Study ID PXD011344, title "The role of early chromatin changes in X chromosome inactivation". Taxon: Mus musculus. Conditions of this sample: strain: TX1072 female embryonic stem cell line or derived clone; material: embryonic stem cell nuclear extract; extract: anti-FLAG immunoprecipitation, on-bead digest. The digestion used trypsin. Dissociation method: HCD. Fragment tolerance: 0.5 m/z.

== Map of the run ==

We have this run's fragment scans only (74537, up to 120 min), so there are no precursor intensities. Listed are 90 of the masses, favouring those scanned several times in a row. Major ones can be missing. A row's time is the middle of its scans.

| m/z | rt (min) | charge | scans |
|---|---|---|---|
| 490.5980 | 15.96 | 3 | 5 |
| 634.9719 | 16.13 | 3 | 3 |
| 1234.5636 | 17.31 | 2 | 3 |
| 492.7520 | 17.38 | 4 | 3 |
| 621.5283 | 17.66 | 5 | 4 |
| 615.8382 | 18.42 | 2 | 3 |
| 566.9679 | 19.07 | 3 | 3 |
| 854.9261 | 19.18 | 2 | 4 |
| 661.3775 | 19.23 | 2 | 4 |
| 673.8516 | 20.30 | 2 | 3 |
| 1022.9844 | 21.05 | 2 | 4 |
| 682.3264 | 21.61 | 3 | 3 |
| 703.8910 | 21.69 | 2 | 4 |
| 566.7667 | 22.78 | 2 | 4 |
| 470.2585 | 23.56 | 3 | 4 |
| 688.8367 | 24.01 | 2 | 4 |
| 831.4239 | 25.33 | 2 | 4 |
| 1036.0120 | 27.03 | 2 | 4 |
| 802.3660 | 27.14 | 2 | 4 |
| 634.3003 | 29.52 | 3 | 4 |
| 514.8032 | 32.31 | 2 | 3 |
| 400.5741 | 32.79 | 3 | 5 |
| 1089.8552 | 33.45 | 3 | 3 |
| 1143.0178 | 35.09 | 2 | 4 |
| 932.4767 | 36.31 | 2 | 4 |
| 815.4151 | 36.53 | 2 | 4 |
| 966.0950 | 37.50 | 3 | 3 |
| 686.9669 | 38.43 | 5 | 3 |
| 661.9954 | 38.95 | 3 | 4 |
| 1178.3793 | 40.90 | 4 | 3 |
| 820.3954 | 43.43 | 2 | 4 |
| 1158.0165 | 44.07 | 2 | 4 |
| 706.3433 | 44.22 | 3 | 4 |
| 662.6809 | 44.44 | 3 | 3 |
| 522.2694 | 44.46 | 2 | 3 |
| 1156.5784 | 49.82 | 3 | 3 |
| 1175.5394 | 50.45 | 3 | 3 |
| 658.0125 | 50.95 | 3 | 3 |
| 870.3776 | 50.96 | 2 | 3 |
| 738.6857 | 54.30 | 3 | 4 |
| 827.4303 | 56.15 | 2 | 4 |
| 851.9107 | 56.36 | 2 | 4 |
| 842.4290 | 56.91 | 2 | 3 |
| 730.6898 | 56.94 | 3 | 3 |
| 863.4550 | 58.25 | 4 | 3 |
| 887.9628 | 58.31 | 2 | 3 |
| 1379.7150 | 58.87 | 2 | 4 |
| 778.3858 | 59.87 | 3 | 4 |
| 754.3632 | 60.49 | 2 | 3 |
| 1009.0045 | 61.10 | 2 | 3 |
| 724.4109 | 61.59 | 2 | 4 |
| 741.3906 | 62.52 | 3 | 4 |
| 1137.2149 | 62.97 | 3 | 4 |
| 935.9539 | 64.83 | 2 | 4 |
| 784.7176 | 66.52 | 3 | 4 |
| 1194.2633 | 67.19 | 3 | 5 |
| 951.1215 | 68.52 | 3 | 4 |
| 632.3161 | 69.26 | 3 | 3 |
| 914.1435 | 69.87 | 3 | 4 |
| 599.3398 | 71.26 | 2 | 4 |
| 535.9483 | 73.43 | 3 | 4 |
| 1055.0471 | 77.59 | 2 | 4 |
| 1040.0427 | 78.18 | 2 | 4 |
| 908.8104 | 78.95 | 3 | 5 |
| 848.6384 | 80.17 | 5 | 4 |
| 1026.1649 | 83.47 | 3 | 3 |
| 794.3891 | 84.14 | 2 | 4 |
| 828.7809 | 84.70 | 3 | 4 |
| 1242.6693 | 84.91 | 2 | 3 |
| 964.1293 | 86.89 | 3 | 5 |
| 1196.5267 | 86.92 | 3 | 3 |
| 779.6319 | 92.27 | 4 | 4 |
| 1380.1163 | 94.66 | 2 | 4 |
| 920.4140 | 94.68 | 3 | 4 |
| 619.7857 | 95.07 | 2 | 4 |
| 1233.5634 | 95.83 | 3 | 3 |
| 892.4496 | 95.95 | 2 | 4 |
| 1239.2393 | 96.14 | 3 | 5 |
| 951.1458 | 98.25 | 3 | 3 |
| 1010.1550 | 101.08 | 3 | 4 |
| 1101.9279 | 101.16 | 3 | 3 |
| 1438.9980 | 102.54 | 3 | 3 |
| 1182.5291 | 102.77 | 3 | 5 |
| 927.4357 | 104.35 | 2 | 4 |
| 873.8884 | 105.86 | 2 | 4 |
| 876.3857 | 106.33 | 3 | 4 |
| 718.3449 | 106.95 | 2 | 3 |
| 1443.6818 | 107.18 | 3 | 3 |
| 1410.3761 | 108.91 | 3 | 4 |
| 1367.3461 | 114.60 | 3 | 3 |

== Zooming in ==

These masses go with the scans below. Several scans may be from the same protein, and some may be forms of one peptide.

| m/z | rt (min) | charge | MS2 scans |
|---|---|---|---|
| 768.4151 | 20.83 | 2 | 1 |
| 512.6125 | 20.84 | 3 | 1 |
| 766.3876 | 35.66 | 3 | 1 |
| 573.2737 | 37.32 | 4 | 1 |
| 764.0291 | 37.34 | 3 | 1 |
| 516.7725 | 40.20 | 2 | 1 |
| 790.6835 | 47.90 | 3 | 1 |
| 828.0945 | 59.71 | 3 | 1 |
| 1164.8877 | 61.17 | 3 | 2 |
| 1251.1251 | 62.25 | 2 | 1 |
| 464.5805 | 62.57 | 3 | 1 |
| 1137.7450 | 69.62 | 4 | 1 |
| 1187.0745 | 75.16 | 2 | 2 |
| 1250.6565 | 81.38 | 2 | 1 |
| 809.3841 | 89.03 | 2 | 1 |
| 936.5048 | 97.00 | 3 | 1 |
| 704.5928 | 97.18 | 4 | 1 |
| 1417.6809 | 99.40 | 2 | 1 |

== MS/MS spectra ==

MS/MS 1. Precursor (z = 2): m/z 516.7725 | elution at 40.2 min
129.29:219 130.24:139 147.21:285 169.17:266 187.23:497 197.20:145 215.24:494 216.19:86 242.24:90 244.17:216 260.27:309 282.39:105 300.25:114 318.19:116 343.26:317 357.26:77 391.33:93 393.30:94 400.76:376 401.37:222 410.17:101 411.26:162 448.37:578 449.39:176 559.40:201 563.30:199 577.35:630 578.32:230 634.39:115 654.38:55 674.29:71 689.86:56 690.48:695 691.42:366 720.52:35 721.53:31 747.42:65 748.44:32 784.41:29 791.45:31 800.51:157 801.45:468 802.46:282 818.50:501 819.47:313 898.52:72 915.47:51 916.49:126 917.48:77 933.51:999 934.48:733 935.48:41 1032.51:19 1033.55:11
Annotation:
m/z 147.21: y1
m/z 260.27: y2
m/z 391.33: y3
m/z 448.37: y4
m/z 577.35: y5
m/z 690.48: y6
m/z 818.50: y7
m/z 933.51: y8
m/z 215.24: b2
m/z 343.26: b3
m/z 242.24: y2-H2O
m/z 559.40: y5-H2O
m/z 800.51: y7-H2O
m/z 915.47: y8-H2O
m/z 916.49: y8-NH3
m/z 197.20: b2-H2O
m/z 187.23: a2
m/z 449.39: y4 M+1
m/z 578.32: y5 M+1
m/z 691.42: y6 M+1
m/z 819.47: y7 M+1
m/z 917.48: y8-NH3 M+1
m/z 934.48: y8 M+1
Interpretation: VDQLEGMLK
Confidence: 0.99
From: Signal-induced proliferation-associated 1-like protein 1 (Sipa1l1, Q8C0T5)

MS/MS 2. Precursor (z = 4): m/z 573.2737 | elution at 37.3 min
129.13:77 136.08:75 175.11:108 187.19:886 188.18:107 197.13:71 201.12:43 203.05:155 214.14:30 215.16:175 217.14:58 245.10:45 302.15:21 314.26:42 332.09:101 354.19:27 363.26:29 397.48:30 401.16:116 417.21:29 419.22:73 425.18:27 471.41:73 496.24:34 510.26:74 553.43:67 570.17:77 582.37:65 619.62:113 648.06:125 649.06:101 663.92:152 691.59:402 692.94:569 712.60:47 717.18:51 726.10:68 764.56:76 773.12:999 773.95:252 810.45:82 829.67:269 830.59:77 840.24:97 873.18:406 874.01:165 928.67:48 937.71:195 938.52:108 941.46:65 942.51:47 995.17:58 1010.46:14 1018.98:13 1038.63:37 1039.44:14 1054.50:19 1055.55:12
Annotation:
m/z 175.11: y1
m/z 363.26: y3
m/z 510.26: y4
m/z 648.06: y10++
m/z 691.59: y11++
m/z 773.12: y12++
m/z 829.67: y13++
m/z 873.18: y14++
m/z 937.71: y15++
m/z 995.17: y16++
m/z 663.92: y16+++
m/z 1038.63: y17++
m/z 692.94: y17+++
m/z 215.16: b2
m/z 302.15: b3
m/z 417.21: b4
m/z 245.10: y2-NH3
m/z 197.13: b2-H2O
m/z 187.19: a2
m/z 619.62: y15-H2O+++ or y15-NH3+++
m/z 136.08: imm(Y)
Interpretation: TLSDESIYSSQREHFFTSR
Confidence: 0.99
From: Signal-induced proliferation-associated 1-like protein 1 (Sipa1l1, Q8C0T5)

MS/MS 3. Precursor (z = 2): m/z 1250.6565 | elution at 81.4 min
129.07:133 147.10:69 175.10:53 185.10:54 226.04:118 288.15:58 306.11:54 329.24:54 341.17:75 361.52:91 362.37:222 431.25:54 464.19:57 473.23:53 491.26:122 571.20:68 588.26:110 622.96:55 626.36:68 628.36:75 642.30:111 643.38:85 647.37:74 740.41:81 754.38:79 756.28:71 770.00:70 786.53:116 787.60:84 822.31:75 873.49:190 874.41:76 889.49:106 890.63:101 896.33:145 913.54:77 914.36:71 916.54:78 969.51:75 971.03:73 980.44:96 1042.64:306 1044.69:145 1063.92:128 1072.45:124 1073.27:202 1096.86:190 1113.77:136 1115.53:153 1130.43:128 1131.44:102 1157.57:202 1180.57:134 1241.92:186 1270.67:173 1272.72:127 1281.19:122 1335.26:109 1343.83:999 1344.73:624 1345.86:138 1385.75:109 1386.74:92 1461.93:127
Annotation:
m/z 147.10: y1
m/z 362.37: y3
m/z 491.26: y4
m/z 588.26: y5
m/z 786.53: y7
m/z 873.49: y8
m/z 1115.53: y10
m/z 1343.83: y12
m/z 913.54: y16++
m/z 971.03: y17++
m/z 431.25: b4
m/z 916.54: b8
m/z 1044.69: b9
m/z 1157.57: b10
m/z 1270.67: b11
m/z 1385.75: b12
m/z 1113.77: b20++
m/z 129.07: y1-H2O
m/z 473.23: y4-H2O
m/z 571.20: y5-NH3
m/z 647.37: a6
m/z 1241.92: parent-H2O++
m/z 874.41: y8 M+1
m/z 1344.73: y12 M+1
m/z 1386.74: b12 M+1
Interpretation: STIEEDLKKLIDLESPTPESQK
Confidence: 0.99
From: Signal-induced proliferation-associated 1-like protein 1 (Sipa1l1, Q8C0T5)

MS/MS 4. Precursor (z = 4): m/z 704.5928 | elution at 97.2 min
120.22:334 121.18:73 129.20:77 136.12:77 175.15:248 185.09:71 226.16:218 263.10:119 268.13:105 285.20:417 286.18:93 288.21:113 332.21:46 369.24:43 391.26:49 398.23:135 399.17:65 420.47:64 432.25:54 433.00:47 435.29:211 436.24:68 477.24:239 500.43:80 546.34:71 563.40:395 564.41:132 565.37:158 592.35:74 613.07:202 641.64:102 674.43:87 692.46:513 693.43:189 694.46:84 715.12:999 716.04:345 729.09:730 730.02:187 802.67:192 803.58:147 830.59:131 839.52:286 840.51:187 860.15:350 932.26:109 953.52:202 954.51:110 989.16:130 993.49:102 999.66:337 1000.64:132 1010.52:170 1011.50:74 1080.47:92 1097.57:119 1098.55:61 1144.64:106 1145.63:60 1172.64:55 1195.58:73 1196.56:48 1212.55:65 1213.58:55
Annotation:
m/z 175.15: y1
m/z 288.21: y2
m/z 435.29: y3
m/z 563.40: y4
m/z 692.46: y5
m/z 839.52: y6
m/z 420.47: y6++
m/z 953.52: y7
m/z 477.24: y7++
m/z 1010.52: y8
m/z 1097.57: y9
m/z 1212.55: y10
m/z 285.20: b2
m/z 398.23: b3
m/z 433.00: b7++
m/z 729.09: b13++
m/z 802.67: b14++
m/z 860.15: b15++
m/z 932.26: b17++
m/z 989.16: b18++
m/z 546.34: y4-NH3
m/z 674.43: y5-H2O
m/z 993.49: y8-NH3
m/z 1080.47: y9-NH3
m/z 1195.58: y10-NH3
m/z 1172.64: b10-NH3
m/z 120.22: imm(F)
m/z 436.24: y3 M+1
m/z 564.41: y4 M+1
m/z 693.43: y5 M+1
m/z 840.51: y6 M+1
m/z 954.51: y7 M+1
m/z 1011.50: y8 M+1
m/z 1098.55: y9 M+1
m/z 1196.56: y10-NH3 M+1
m/z 1213.58: y10 M+1
Interpretation: FHLDLTHPVED(-h2o)GIFDSGNFEQFLR
Confidence: 0.35
Alternative assignments: FHLDLTHPVE(-h2o)DGIFDSGNFEQFLR, probability 0.25; FHLD(-h2o)LTHPVEDGIFDSGNFEQFLR, probability 0.15; FHLDLT(-h2o)HPVEDGIFDSGNFEQFLR, probability 0.10
From: Ribosomal protein eL22-like 1 (Rpl22l1, Q9D7S7)

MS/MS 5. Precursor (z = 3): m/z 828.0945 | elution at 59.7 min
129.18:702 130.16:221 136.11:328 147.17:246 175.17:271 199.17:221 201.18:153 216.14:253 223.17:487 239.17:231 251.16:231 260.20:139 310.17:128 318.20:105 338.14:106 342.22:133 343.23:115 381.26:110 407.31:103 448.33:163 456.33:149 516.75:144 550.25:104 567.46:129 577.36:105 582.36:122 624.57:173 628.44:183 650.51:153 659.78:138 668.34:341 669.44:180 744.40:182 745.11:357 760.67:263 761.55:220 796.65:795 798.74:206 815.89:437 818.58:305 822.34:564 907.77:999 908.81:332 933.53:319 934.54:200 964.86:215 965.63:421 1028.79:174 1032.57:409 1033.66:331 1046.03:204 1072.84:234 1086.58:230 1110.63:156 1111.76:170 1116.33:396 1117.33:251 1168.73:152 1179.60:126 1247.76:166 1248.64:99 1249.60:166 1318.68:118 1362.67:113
Annotation:
m/z 147.17: y1
m/z 260.20: y2
m/z 448.33: y4
m/z 577.36: y5
m/z 818.58: y7
m/z 933.53: y8
m/z 1032.57: y9
m/z 1247.76: y11
m/z 624.57: y11++
m/z 1318.68: y12
m/z 659.78: y12++
m/z 815.89: y15++
m/z 907.77: y17++
m/z 1072.84: y20++
m/z 1116.33: y21++
m/z 251.16: b2
m/z 338.14: b3
m/z 668.34: b6
m/z 582.36: b11++
m/z 1046.03: b20++
m/z 1111.76: b21++
m/z 129.18: y1-H2O
m/z 223.17: a2
m/z 310.17: a3
m/z 136.11: imm(Y)
m/z 669.44: b6 M+1
m/z 934.54: y8 M+1
m/z 1033.66: y9 M+1
m/z 1248.64: y11 M+1
Interpretation: SYSSKDPSPTLASKVDQLEGMLK as its M+1 isotope
Confidence: 0.99
From: Signal-induced proliferation-associated 1-like protein 1 (Sipa1l1, Q8C0T5)

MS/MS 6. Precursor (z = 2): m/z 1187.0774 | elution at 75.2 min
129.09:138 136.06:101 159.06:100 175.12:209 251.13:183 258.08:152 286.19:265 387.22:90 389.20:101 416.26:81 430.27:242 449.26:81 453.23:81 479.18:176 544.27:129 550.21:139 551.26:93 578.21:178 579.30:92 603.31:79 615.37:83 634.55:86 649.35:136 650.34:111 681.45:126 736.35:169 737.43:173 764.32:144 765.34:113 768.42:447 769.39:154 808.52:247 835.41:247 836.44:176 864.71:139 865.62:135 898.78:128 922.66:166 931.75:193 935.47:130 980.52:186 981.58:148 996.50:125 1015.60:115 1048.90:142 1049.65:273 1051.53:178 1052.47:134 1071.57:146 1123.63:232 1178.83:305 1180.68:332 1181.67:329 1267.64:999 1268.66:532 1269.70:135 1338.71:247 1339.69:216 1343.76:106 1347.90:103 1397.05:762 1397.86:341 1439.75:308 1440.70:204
Annotation:
m/z 175.12: y1
m/z 430.27: y4
m/z 544.27: y5
m/z 681.45: y6
m/z 1071.57: y10
m/z 1267.64: y12
m/z 634.55: y12++
m/z 1338.71: y13
m/z 1439.75: y14
m/z 286.19: b2
m/z 449.26: b3
m/z 578.21: b4
m/z 764.32: b5
m/z 835.41: b6
m/z 550.21: a4
m/z 736.35: a5
m/z 136.06: imm(Y)
m/z 159.06: imm(W)
m/z 1268.66: y12 M+1
m/z 1339.69: y13 M+1
m/z 1440.70: y14 M+1
Interpretation: VWYEWAVTAPVCSSIHNPTGR
Confidence: 0.99
From: Protein arginine N-methyltransferase 5 (Prmt5, Q8CIG8)

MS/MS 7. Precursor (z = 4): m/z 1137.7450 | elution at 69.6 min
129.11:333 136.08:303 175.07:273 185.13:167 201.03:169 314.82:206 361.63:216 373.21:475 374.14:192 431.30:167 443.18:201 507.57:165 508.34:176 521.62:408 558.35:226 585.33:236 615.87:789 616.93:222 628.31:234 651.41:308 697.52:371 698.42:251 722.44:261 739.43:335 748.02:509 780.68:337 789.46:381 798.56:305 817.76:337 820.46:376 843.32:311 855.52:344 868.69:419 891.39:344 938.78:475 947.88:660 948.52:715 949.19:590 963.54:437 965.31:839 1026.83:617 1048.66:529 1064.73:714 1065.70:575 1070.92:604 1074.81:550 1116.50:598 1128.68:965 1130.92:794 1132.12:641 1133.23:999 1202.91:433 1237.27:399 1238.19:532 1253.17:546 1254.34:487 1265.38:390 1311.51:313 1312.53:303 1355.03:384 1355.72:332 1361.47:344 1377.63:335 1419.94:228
Annotation:
m/z 175.07: y1
m/z 431.30: y3
m/z 1311.51: y21++
m/z 1355.03: y22++
m/z 1419.94: y23++
m/z 373.21: b3
m/z 585.33: b5
m/z 722.44: b6
m/z 361.63: b6++
m/z 443.18: b7++
m/z 507.57: b8++
m/z 558.35: b9++
m/z 615.87: b10++
m/z 697.52: b11++
m/z 748.02: b12++
m/z 798.56: b13++
m/z 855.52: b15++
m/z 963.54: b17++
m/z 1265.38: b22++
m/z 129.11: a1
m/z 1133.23: parent-H2O++++
m/z 136.08: imm(Y)
Interpretation: RTDPDHYETDYTTGGESCEELEEDWVREYPPITSDQQR as its M+1 isotope
Confidence: 0.99
From: Occludin (Ocln, Q61146)

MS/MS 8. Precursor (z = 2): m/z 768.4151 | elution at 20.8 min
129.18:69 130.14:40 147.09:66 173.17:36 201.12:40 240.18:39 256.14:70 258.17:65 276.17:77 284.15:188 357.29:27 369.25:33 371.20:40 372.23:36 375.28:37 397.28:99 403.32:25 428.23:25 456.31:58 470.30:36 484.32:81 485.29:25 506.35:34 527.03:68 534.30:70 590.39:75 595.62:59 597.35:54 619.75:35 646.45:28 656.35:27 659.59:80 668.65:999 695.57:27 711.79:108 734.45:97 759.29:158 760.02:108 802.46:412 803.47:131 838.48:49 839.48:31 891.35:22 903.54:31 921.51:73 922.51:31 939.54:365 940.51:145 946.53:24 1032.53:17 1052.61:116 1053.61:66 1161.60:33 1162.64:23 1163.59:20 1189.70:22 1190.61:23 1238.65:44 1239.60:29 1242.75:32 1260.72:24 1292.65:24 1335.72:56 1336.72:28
Annotation:
m/z 147.09: y1
m/z 276.17: y2
m/z 375.28: y3
m/z 590.39: y5
m/z 802.46: y7
m/z 939.54: y8
m/z 470.30: y8++
m/z 1052.61: y9
m/z 1238.65: y10
m/z 1335.72: y11
m/z 668.65: y11++
m/z 711.79: y12++
m/z 201.12: b2
m/z 484.32: b4
m/z 597.35: b5
m/z 734.45: b6
m/z 946.53: b8
m/z 1161.60: b10
m/z 1260.72: b11
m/z 129.18: y1-H2O
m/z 258.17: y2-H2O
m/z 357.29: y3-H2O
m/z 921.51: y8-H2O
m/z 1242.75: b11-H2O
m/z 173.17: a2
m/z 456.31: a4
m/z 759.29: parent-H2O++
m/z 803.47: y7 M+1
m/z 940.51: y8 M+1
m/z 1053.61: y9 M+1
m/z 1162.64: b10 M+1
m/z 1239.60: y10 M+1
m/z 1336.72: y11 M+1
Interpretation: LSPWIHPDSKVEK
Confidence: 0.99
From: Protein arginine N-methyltransferase 5 (Prmt5, Q8CIG8)

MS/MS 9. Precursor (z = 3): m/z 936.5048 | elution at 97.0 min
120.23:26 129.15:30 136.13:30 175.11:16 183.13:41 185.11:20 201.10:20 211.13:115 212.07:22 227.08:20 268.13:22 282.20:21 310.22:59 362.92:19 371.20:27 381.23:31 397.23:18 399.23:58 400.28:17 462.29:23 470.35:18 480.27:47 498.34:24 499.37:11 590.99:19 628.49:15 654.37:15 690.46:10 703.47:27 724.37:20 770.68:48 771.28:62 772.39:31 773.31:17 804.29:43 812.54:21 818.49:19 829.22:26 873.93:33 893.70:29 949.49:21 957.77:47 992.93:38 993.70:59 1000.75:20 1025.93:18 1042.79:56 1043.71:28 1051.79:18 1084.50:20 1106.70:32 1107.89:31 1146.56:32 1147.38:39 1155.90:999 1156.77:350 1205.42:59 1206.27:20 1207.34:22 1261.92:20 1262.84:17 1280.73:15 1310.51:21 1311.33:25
Annotation:
m/z 703.47: y5
m/z 829.22: y14++
m/z 893.70: y15++
m/z 957.77: y16++
m/z 1042.79: y18++
m/z 1155.90: y20++
m/z 1310.51: y23++
m/z 399.23: b4
m/z 498.34: b5
m/z 724.37: b7
m/z 268.13: b3-H2O
m/z 381.23: b4-H2O
m/z 480.27: b5-H2O
m/z 120.23: imm(F)
m/z 499.37: b5 M+1
Interpretation: STPLVPEVAQEIPLTLSVDDFRQPR
Confidence: 0.99
From: Occludin (Ocln, Q61146)

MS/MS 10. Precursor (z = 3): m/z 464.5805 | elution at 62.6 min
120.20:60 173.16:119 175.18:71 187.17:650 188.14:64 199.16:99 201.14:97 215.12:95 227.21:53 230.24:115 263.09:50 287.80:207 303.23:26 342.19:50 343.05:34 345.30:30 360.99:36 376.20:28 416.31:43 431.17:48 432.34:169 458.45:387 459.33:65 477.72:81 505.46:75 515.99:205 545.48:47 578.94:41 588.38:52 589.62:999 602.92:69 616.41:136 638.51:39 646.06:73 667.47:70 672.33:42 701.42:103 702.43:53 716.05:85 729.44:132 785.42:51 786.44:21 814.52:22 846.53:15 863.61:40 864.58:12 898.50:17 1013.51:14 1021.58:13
Annotation:
m/z 175.18: y1
m/z 303.23: y2
m/z 230.24: y3++
m/z 287.80: y4++
m/z 458.45: y7++
m/z 515.99: y8++
m/z 589.62: y9++
m/z 646.06: y10++
m/z 431.17: y10+++
m/z 215.12: b2
m/z 545.48: b9++
m/z 672.33: y5-NH3
m/z 785.42: y6-NH3
m/z 187.17: a2
m/z 120.20: imm(F)
m/z 786.44: y6-NH3 M+1
Interpretation: TLFDILDDRQR
Confidence: 0.99
From: Suppressor APC domain-containing protein 2 (Sapcd2, Q9D818)

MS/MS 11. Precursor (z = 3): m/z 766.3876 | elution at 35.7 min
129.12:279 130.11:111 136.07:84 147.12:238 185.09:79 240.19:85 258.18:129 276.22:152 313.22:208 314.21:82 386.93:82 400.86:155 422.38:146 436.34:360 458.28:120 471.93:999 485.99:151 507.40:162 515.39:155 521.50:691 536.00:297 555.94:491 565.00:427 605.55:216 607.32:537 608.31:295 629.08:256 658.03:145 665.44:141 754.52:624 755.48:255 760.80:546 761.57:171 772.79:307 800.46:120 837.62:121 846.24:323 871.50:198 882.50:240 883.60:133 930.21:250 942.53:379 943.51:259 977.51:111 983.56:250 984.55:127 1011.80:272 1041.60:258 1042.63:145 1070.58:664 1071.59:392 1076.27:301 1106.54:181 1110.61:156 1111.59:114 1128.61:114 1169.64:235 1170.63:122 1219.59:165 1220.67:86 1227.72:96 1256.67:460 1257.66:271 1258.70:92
Annotation: none made
Interpretation: none found

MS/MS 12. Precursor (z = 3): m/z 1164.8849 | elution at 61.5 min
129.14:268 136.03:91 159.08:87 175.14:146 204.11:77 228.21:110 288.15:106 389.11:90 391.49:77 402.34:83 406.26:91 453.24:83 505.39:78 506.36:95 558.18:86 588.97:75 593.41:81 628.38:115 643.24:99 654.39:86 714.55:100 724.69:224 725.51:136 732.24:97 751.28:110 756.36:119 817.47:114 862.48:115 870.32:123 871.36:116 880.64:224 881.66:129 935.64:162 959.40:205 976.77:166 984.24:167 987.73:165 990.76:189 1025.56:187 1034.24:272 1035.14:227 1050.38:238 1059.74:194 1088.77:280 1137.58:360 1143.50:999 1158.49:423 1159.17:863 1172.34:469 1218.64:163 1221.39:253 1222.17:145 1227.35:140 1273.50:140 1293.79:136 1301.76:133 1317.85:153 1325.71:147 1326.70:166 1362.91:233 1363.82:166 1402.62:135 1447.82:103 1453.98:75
Annotation:
m/z 406.26: y3
m/z 204.11: y3++
m/z 505.39: y4
m/z 817.47: y7
m/z 1317.85: y11
m/z 1158.49: y21++
m/z 1227.35: y22++
m/z 159.08: b2
m/z 453.24: b4
m/z 987.73: b19++
m/z 1088.77: b21++
m/z 935.64: b26+++
m/z 959.40: b27+++
m/z 129.14: y1-H2O
m/z 389.11: y3-NH3
m/z 288.15: b3-H2O
m/z 1402.62: b26++ or a13
Interpretation: ASFFAASDENHRPLSAASNSDQ(deam)LEEQALVQMK
Confidence: 0.25
Alternative assignments: ASFFAASDENHRPLSAASN(deam)SDQLEEQALVQMK, probability 0.20; ASFFAASDENHRPLSAASNSDQLEEQ(deam)ALVQMK, probability 0.20; ASFFAASDENHRPLSAASNSDQLEEQALVQMK as its M+1 isotope, probability 0.10
From: Signal-induced proliferation-associated 1-like protein 1 (Sipa1l1, Q8C0T5), if the peptide is right

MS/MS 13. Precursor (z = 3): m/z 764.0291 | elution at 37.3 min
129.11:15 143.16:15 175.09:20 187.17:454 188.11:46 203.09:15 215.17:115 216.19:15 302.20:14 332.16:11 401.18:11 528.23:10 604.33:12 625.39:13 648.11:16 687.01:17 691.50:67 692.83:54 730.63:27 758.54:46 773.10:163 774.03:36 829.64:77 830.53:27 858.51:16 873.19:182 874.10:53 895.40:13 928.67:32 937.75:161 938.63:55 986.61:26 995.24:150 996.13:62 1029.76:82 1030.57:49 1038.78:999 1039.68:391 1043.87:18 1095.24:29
Same neutral mass as scan 2, in a different charge state and at about the same time. The peaks in common include scan 2's y11++, y12++, y13++, y14++, y15++, y16++, y17++ and y17+++.
Annotation:
m/z 691.50: y11++
m/z 773.10: y12++
m/z 829.64: y13++
m/z 873.19: y14++
m/z 937.75: y15++
m/z 995.24: y16++
m/z 1038.78: y17++
m/z 692.83: y17+++
m/z 1095.24: y18++
m/z 730.63: y18+++
m/z 215.17: b2
m/z 928.67: y15-H2O++
m/z 187.17: a2
m/z 1029.76: y17-H2O++ or y17-NH3++
Interpretation: TLSDESIYSSQREHFFTSR
Confidence: 0.99
From: Signal-induced proliferation-associated 1-like protein 1 (Sipa1l1, Q8C0T5)

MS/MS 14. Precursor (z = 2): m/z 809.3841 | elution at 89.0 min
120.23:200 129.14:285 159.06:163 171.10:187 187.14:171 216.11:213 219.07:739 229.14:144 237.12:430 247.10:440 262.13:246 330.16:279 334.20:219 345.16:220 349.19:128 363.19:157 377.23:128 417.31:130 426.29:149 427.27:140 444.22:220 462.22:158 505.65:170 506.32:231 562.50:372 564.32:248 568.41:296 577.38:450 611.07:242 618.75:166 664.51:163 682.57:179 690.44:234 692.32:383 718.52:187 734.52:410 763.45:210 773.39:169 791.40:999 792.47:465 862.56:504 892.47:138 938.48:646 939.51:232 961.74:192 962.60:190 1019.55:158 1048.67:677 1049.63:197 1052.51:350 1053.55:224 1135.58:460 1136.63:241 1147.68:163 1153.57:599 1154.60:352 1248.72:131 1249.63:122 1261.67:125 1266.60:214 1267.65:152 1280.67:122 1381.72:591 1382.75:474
Annotation:
m/z 237.12: y2
m/z 377.23: b3
m/z 506.32: b4
m/z 692.32: b5
m/z 791.40: b6
m/z 938.48: b7
m/z 1052.51: b8
m/z 1153.57: b9
m/z 577.38: b9++
m/z 1266.60: b10
m/z 1381.72: b11
m/z 219.07: y2-H2O
m/z 334.20: y3-H2O
m/z 773.39: b6-H2O
m/z 1135.58: b9-H2O
m/z 1248.72: b10-H2O
m/z 349.19: a3
m/z 763.45: a6
m/z 120.23: imm(F)
m/z 159.06: imm(W)
m/z 792.47: b6 M+1
m/z 939.51: b7 M+1
m/z 1053.55: b8 M+1
m/z 1136.63: b9-H2O M+1
m/z 1154.60: b9 M+1
m/z 1267.65: b10 M+1
m/z 1382.75: b11 M+1
Interpretation: KFTEWVFNTIDMS
Confidence: 0.99
From: Signal-induced proliferation-associated 1-like protein 1 (Sipa1l1, Q8C0T5)

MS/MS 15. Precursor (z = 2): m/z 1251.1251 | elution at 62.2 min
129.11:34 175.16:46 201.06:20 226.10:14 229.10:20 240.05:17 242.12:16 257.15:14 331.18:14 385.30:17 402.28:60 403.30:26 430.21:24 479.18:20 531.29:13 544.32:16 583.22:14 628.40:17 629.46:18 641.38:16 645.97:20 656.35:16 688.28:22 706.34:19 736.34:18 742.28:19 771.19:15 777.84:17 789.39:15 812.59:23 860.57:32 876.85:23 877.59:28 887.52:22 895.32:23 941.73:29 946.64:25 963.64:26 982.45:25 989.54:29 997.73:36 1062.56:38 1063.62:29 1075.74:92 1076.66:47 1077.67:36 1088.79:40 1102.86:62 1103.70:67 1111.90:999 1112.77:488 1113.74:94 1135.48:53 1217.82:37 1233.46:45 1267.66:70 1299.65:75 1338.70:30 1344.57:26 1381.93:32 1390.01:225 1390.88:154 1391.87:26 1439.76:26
Relative to scan 6, this peptide measures about 128.10 Da heavier. Recurring here: scan 6's y1, y4, y5, y12, y13 and y14. Moved by the same mass: scan 6's b6 to 963.64 (b7 here).
Annotation:
m/z 175.16: y1
m/z 430.21: y4
m/z 544.32: y5
m/z 1267.66: y12
m/z 1338.70: y13
m/z 1439.76: y14
m/z 963.64: b7
m/z 1062.56: b8
m/z 688.28: b5-H2O
m/z 946.64: b7-NH3
m/z 1217.82: b10-NH3
m/z 1063.62: b8 M+1
Interpretation: KVWYEWAVTAPVCSSIHNPTGR
Confidence: 0.90
From: Protein arginine N-methyltransferase 5 (Prmt5, Q8CIG8)

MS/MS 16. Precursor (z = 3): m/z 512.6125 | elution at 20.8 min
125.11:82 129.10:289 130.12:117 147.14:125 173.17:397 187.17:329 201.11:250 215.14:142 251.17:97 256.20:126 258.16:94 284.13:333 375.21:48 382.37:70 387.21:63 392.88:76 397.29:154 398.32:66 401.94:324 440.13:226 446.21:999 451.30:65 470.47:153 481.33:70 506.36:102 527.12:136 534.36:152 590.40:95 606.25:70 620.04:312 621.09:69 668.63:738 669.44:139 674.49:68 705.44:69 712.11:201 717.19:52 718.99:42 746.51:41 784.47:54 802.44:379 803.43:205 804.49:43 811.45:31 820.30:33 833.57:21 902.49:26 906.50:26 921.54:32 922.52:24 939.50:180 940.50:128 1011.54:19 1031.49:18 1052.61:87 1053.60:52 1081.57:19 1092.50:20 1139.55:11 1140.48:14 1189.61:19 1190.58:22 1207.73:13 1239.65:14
The same neutral mass as scan 8, at another charge and at about the same time. The peaks in common include scan 8's y3, y5, y7, y8, y8++, y9, y11++ and y12++.
Annotation:
m/z 147.14: y1
m/z 375.21: y3
m/z 590.40: y5
m/z 705.44: y6
m/z 802.44: y7
m/z 401.94: y7++
m/z 939.50: y8
m/z 470.47: y8++
m/z 1052.61: y9
m/z 527.12: y9++
m/z 620.04: y10++
m/z 668.63: y11++
m/z 446.21: y11+++
m/z 712.11: y12++
m/z 201.11: b2
m/z 129.10: y1-H2O
m/z 258.16: y2-H2O
m/z 784.47: y7-H2O
m/z 392.88: y7-H2O++
m/z 921.54: y8-H2O
m/z 440.13: y11-H2O+++
m/z 173.17: a2
m/z 803.43: y7 M+1
m/z 940.50: y8 M+1
m/z 1053.60: y9 M+1
Interpretation: LSPWIHPDSKVEK
Confidence: 0.99
From: Protein arginine N-methyltransferase 5 (Prmt5, Q8CIG8)

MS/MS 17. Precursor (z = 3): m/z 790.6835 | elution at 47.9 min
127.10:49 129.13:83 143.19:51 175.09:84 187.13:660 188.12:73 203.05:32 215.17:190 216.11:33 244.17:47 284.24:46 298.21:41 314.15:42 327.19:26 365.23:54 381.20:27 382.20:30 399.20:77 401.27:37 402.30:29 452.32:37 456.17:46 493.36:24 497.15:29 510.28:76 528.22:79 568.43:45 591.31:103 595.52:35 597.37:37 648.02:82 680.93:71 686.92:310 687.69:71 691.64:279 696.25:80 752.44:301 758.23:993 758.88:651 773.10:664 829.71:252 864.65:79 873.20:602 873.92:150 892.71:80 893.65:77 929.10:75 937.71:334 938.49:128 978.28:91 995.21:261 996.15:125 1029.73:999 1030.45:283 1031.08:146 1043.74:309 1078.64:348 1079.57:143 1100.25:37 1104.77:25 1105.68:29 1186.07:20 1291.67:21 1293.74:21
Against scan 2, this peptide measures about 79.96 Da heavier. The peaks in common include scan 2's y4, y10++, y11++, y12++, y13++, y14++, y15++ and y16++. Moved by the same mass, divided by the ion's charge: that scan's b3 to 382.20, b4 to 497.15, y17++ to 1078.64.
Annotation:
m/z 175.09: y1
m/z 510.28: y4
m/z 648.02: y10++
m/z 691.64: y11++
m/z 773.10: y12++
m/z 829.71: y13++
m/z 873.20: y14++
m/z 937.71: y15++
m/z 995.21: y16++
m/z 1078.64: y17++
m/z 215.17: b2
m/z 382.20: b3
m/z 497.15: b4
m/z 1291.67: b11
m/z 244.17: y2-H2O
m/z 1029.73: y17-H3PO4++
m/z 686.92: y17-H3PO4+++
m/z 284.24: b3-H3PO4
m/z 399.20: b4-H3PO4
m/z 528.22: b5-H3PO4
m/z 978.28: b9-H3PO4
m/z 597.37: b11-H3PO4++
m/z 187.13: a2
m/z 758.23: parent-H3PO4+++
Interpretation: TLS(ph)DESIYSSQREHFFTSR
Confidence: 0.98
From: Signal-induced proliferation-associated 1-like protein 1 (Sipa1l1, Q8C0T5)

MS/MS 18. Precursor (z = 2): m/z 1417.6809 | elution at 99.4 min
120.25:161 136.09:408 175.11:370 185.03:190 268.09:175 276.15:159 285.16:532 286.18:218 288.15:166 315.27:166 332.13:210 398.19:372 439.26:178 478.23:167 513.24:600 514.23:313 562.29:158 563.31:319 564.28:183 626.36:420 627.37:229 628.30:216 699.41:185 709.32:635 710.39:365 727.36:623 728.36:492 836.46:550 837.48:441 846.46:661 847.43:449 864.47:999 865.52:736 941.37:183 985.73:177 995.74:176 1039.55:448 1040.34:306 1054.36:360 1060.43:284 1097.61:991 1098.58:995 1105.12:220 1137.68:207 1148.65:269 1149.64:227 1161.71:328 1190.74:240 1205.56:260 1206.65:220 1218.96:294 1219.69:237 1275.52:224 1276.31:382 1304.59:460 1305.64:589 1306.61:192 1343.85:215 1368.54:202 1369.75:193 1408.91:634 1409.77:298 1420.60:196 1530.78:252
Annotation:
m/z 175.11: y1
m/z 288.15: y2
m/z 564.28: y4
m/z 1098.58: y9
m/z 1530.78: y13
m/z 1054.36: y18++
m/z 1105.12: y19++
m/z 1161.71: y20++
m/z 1275.52: y22++
m/z 285.16: b2
m/z 398.19: b3
m/z 513.24: b4
m/z 626.36: b5
m/z 727.36: b6
m/z 864.47: b7
m/z 1060.43: b9
m/z 1304.59: b11
m/z 268.09: b2-NH3
m/z 709.32: b6-H2O
m/z 846.46: b7-H2O
m/z 699.41: a6
m/z 836.46: a7
m/z 1408.91: parent-H2O++
m/z 627.37: b5 M+1
m/z 710.39: b6-H2O M+1
m/z 847.43: b7-H2O M+1
Interpretation: FHLDLTHPVEDGIFDSGNFEQ(deam)FLR
Confidence: 0.50
Alternative assignments: FHLDLTHPVEDGIFDSGN(deam)FEQFLR, probability 0.25
From: Ribosomal protein eL22-like 1 (Rpl22l1, Q9D7S7), if the peptide is right

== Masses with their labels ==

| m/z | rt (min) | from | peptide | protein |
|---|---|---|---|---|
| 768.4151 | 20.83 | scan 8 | LSPWIHPDSKVEK | Prmt5 |
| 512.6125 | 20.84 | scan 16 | LSPWIHPDSKVEK | Prmt5 |
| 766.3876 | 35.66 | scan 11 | not assigned | - |
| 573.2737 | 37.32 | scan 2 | TLSDESIYSSQREHFFTSR | Sipa1l1 |
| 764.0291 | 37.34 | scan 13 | TLSDESIYSSQREHFFTSR | Sipa1l1 |
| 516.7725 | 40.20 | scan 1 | VDQLEGMLK | Sipa1l1 |
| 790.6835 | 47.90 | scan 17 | TLS(ph)DESIYSSQREHFFTSR | Sipa1l1 |
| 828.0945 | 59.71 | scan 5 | SYSSKDPSPTLASKVDQLEGMLK as its M+1 isotope | Sipa1l1 |
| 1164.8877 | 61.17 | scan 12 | ASFFAASDENHRPLSAASNSDQ(deam)LEEQALVQMK (only a guess) | Sipa1l1, if the peptide is right |
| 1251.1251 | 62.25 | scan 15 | KVWYEWAVTAPVCSSIHNPTGR | Prmt5 |
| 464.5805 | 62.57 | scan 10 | TLFDILDDRQR | Sapcd2 |
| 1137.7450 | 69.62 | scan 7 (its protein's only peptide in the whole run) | RTDPDHYETDYTTGGESCEELEEDWVREYPPITSDQQR as its M+1 isotope | Ocln (rests on one peptide) |
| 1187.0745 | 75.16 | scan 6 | VWYEWAVTAPVCSSIHNPTGR | Prmt5 |
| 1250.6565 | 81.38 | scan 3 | STIEEDLKKLIDLESPTPESQK | Sipa1l1 |
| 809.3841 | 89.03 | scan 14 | KFTEWVFNTIDMS | Sipa1l1 |
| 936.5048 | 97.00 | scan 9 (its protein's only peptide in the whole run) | STPLVPEVAQEIPLTLSVDDFRQPR | Ocln (rests on one peptide) |
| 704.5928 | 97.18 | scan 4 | FHLDLTHPVED(-h2o)GIFDSGNFEQFLR (site uncertain) | Rpl22l1 |
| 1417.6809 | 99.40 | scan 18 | FHLDLTHPVEDGIFDSGNFEQ(deam)FLR (uncertain) | Rpl22l1, if the peptide is right |

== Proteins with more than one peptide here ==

- Scans 1, 2, 3, 5, 13, 14 and 17: 5 peptides of Signal-induced proliferation-associated 1-like protein 1 (Sipa1l1, Q8C0T5). These scans cover residues 1514-1535, 1562-1580, 1705-1727 and 1770-1782 of its 1782 residues. Scan 12 may belong here too.
- Scans 6, 8, 15 and 16: 3 peptides of Protein arginine N-methyltransferase 5 (Prmt5, Q8CIG8). These scans cover residues 86-98 and 610-631 of its 637 residues.
- Scans 7 and 9: 2 peptides of Occludin (Ocln, Q61146). These scans cover residues 342-366 and 391-428 of its 521 residues.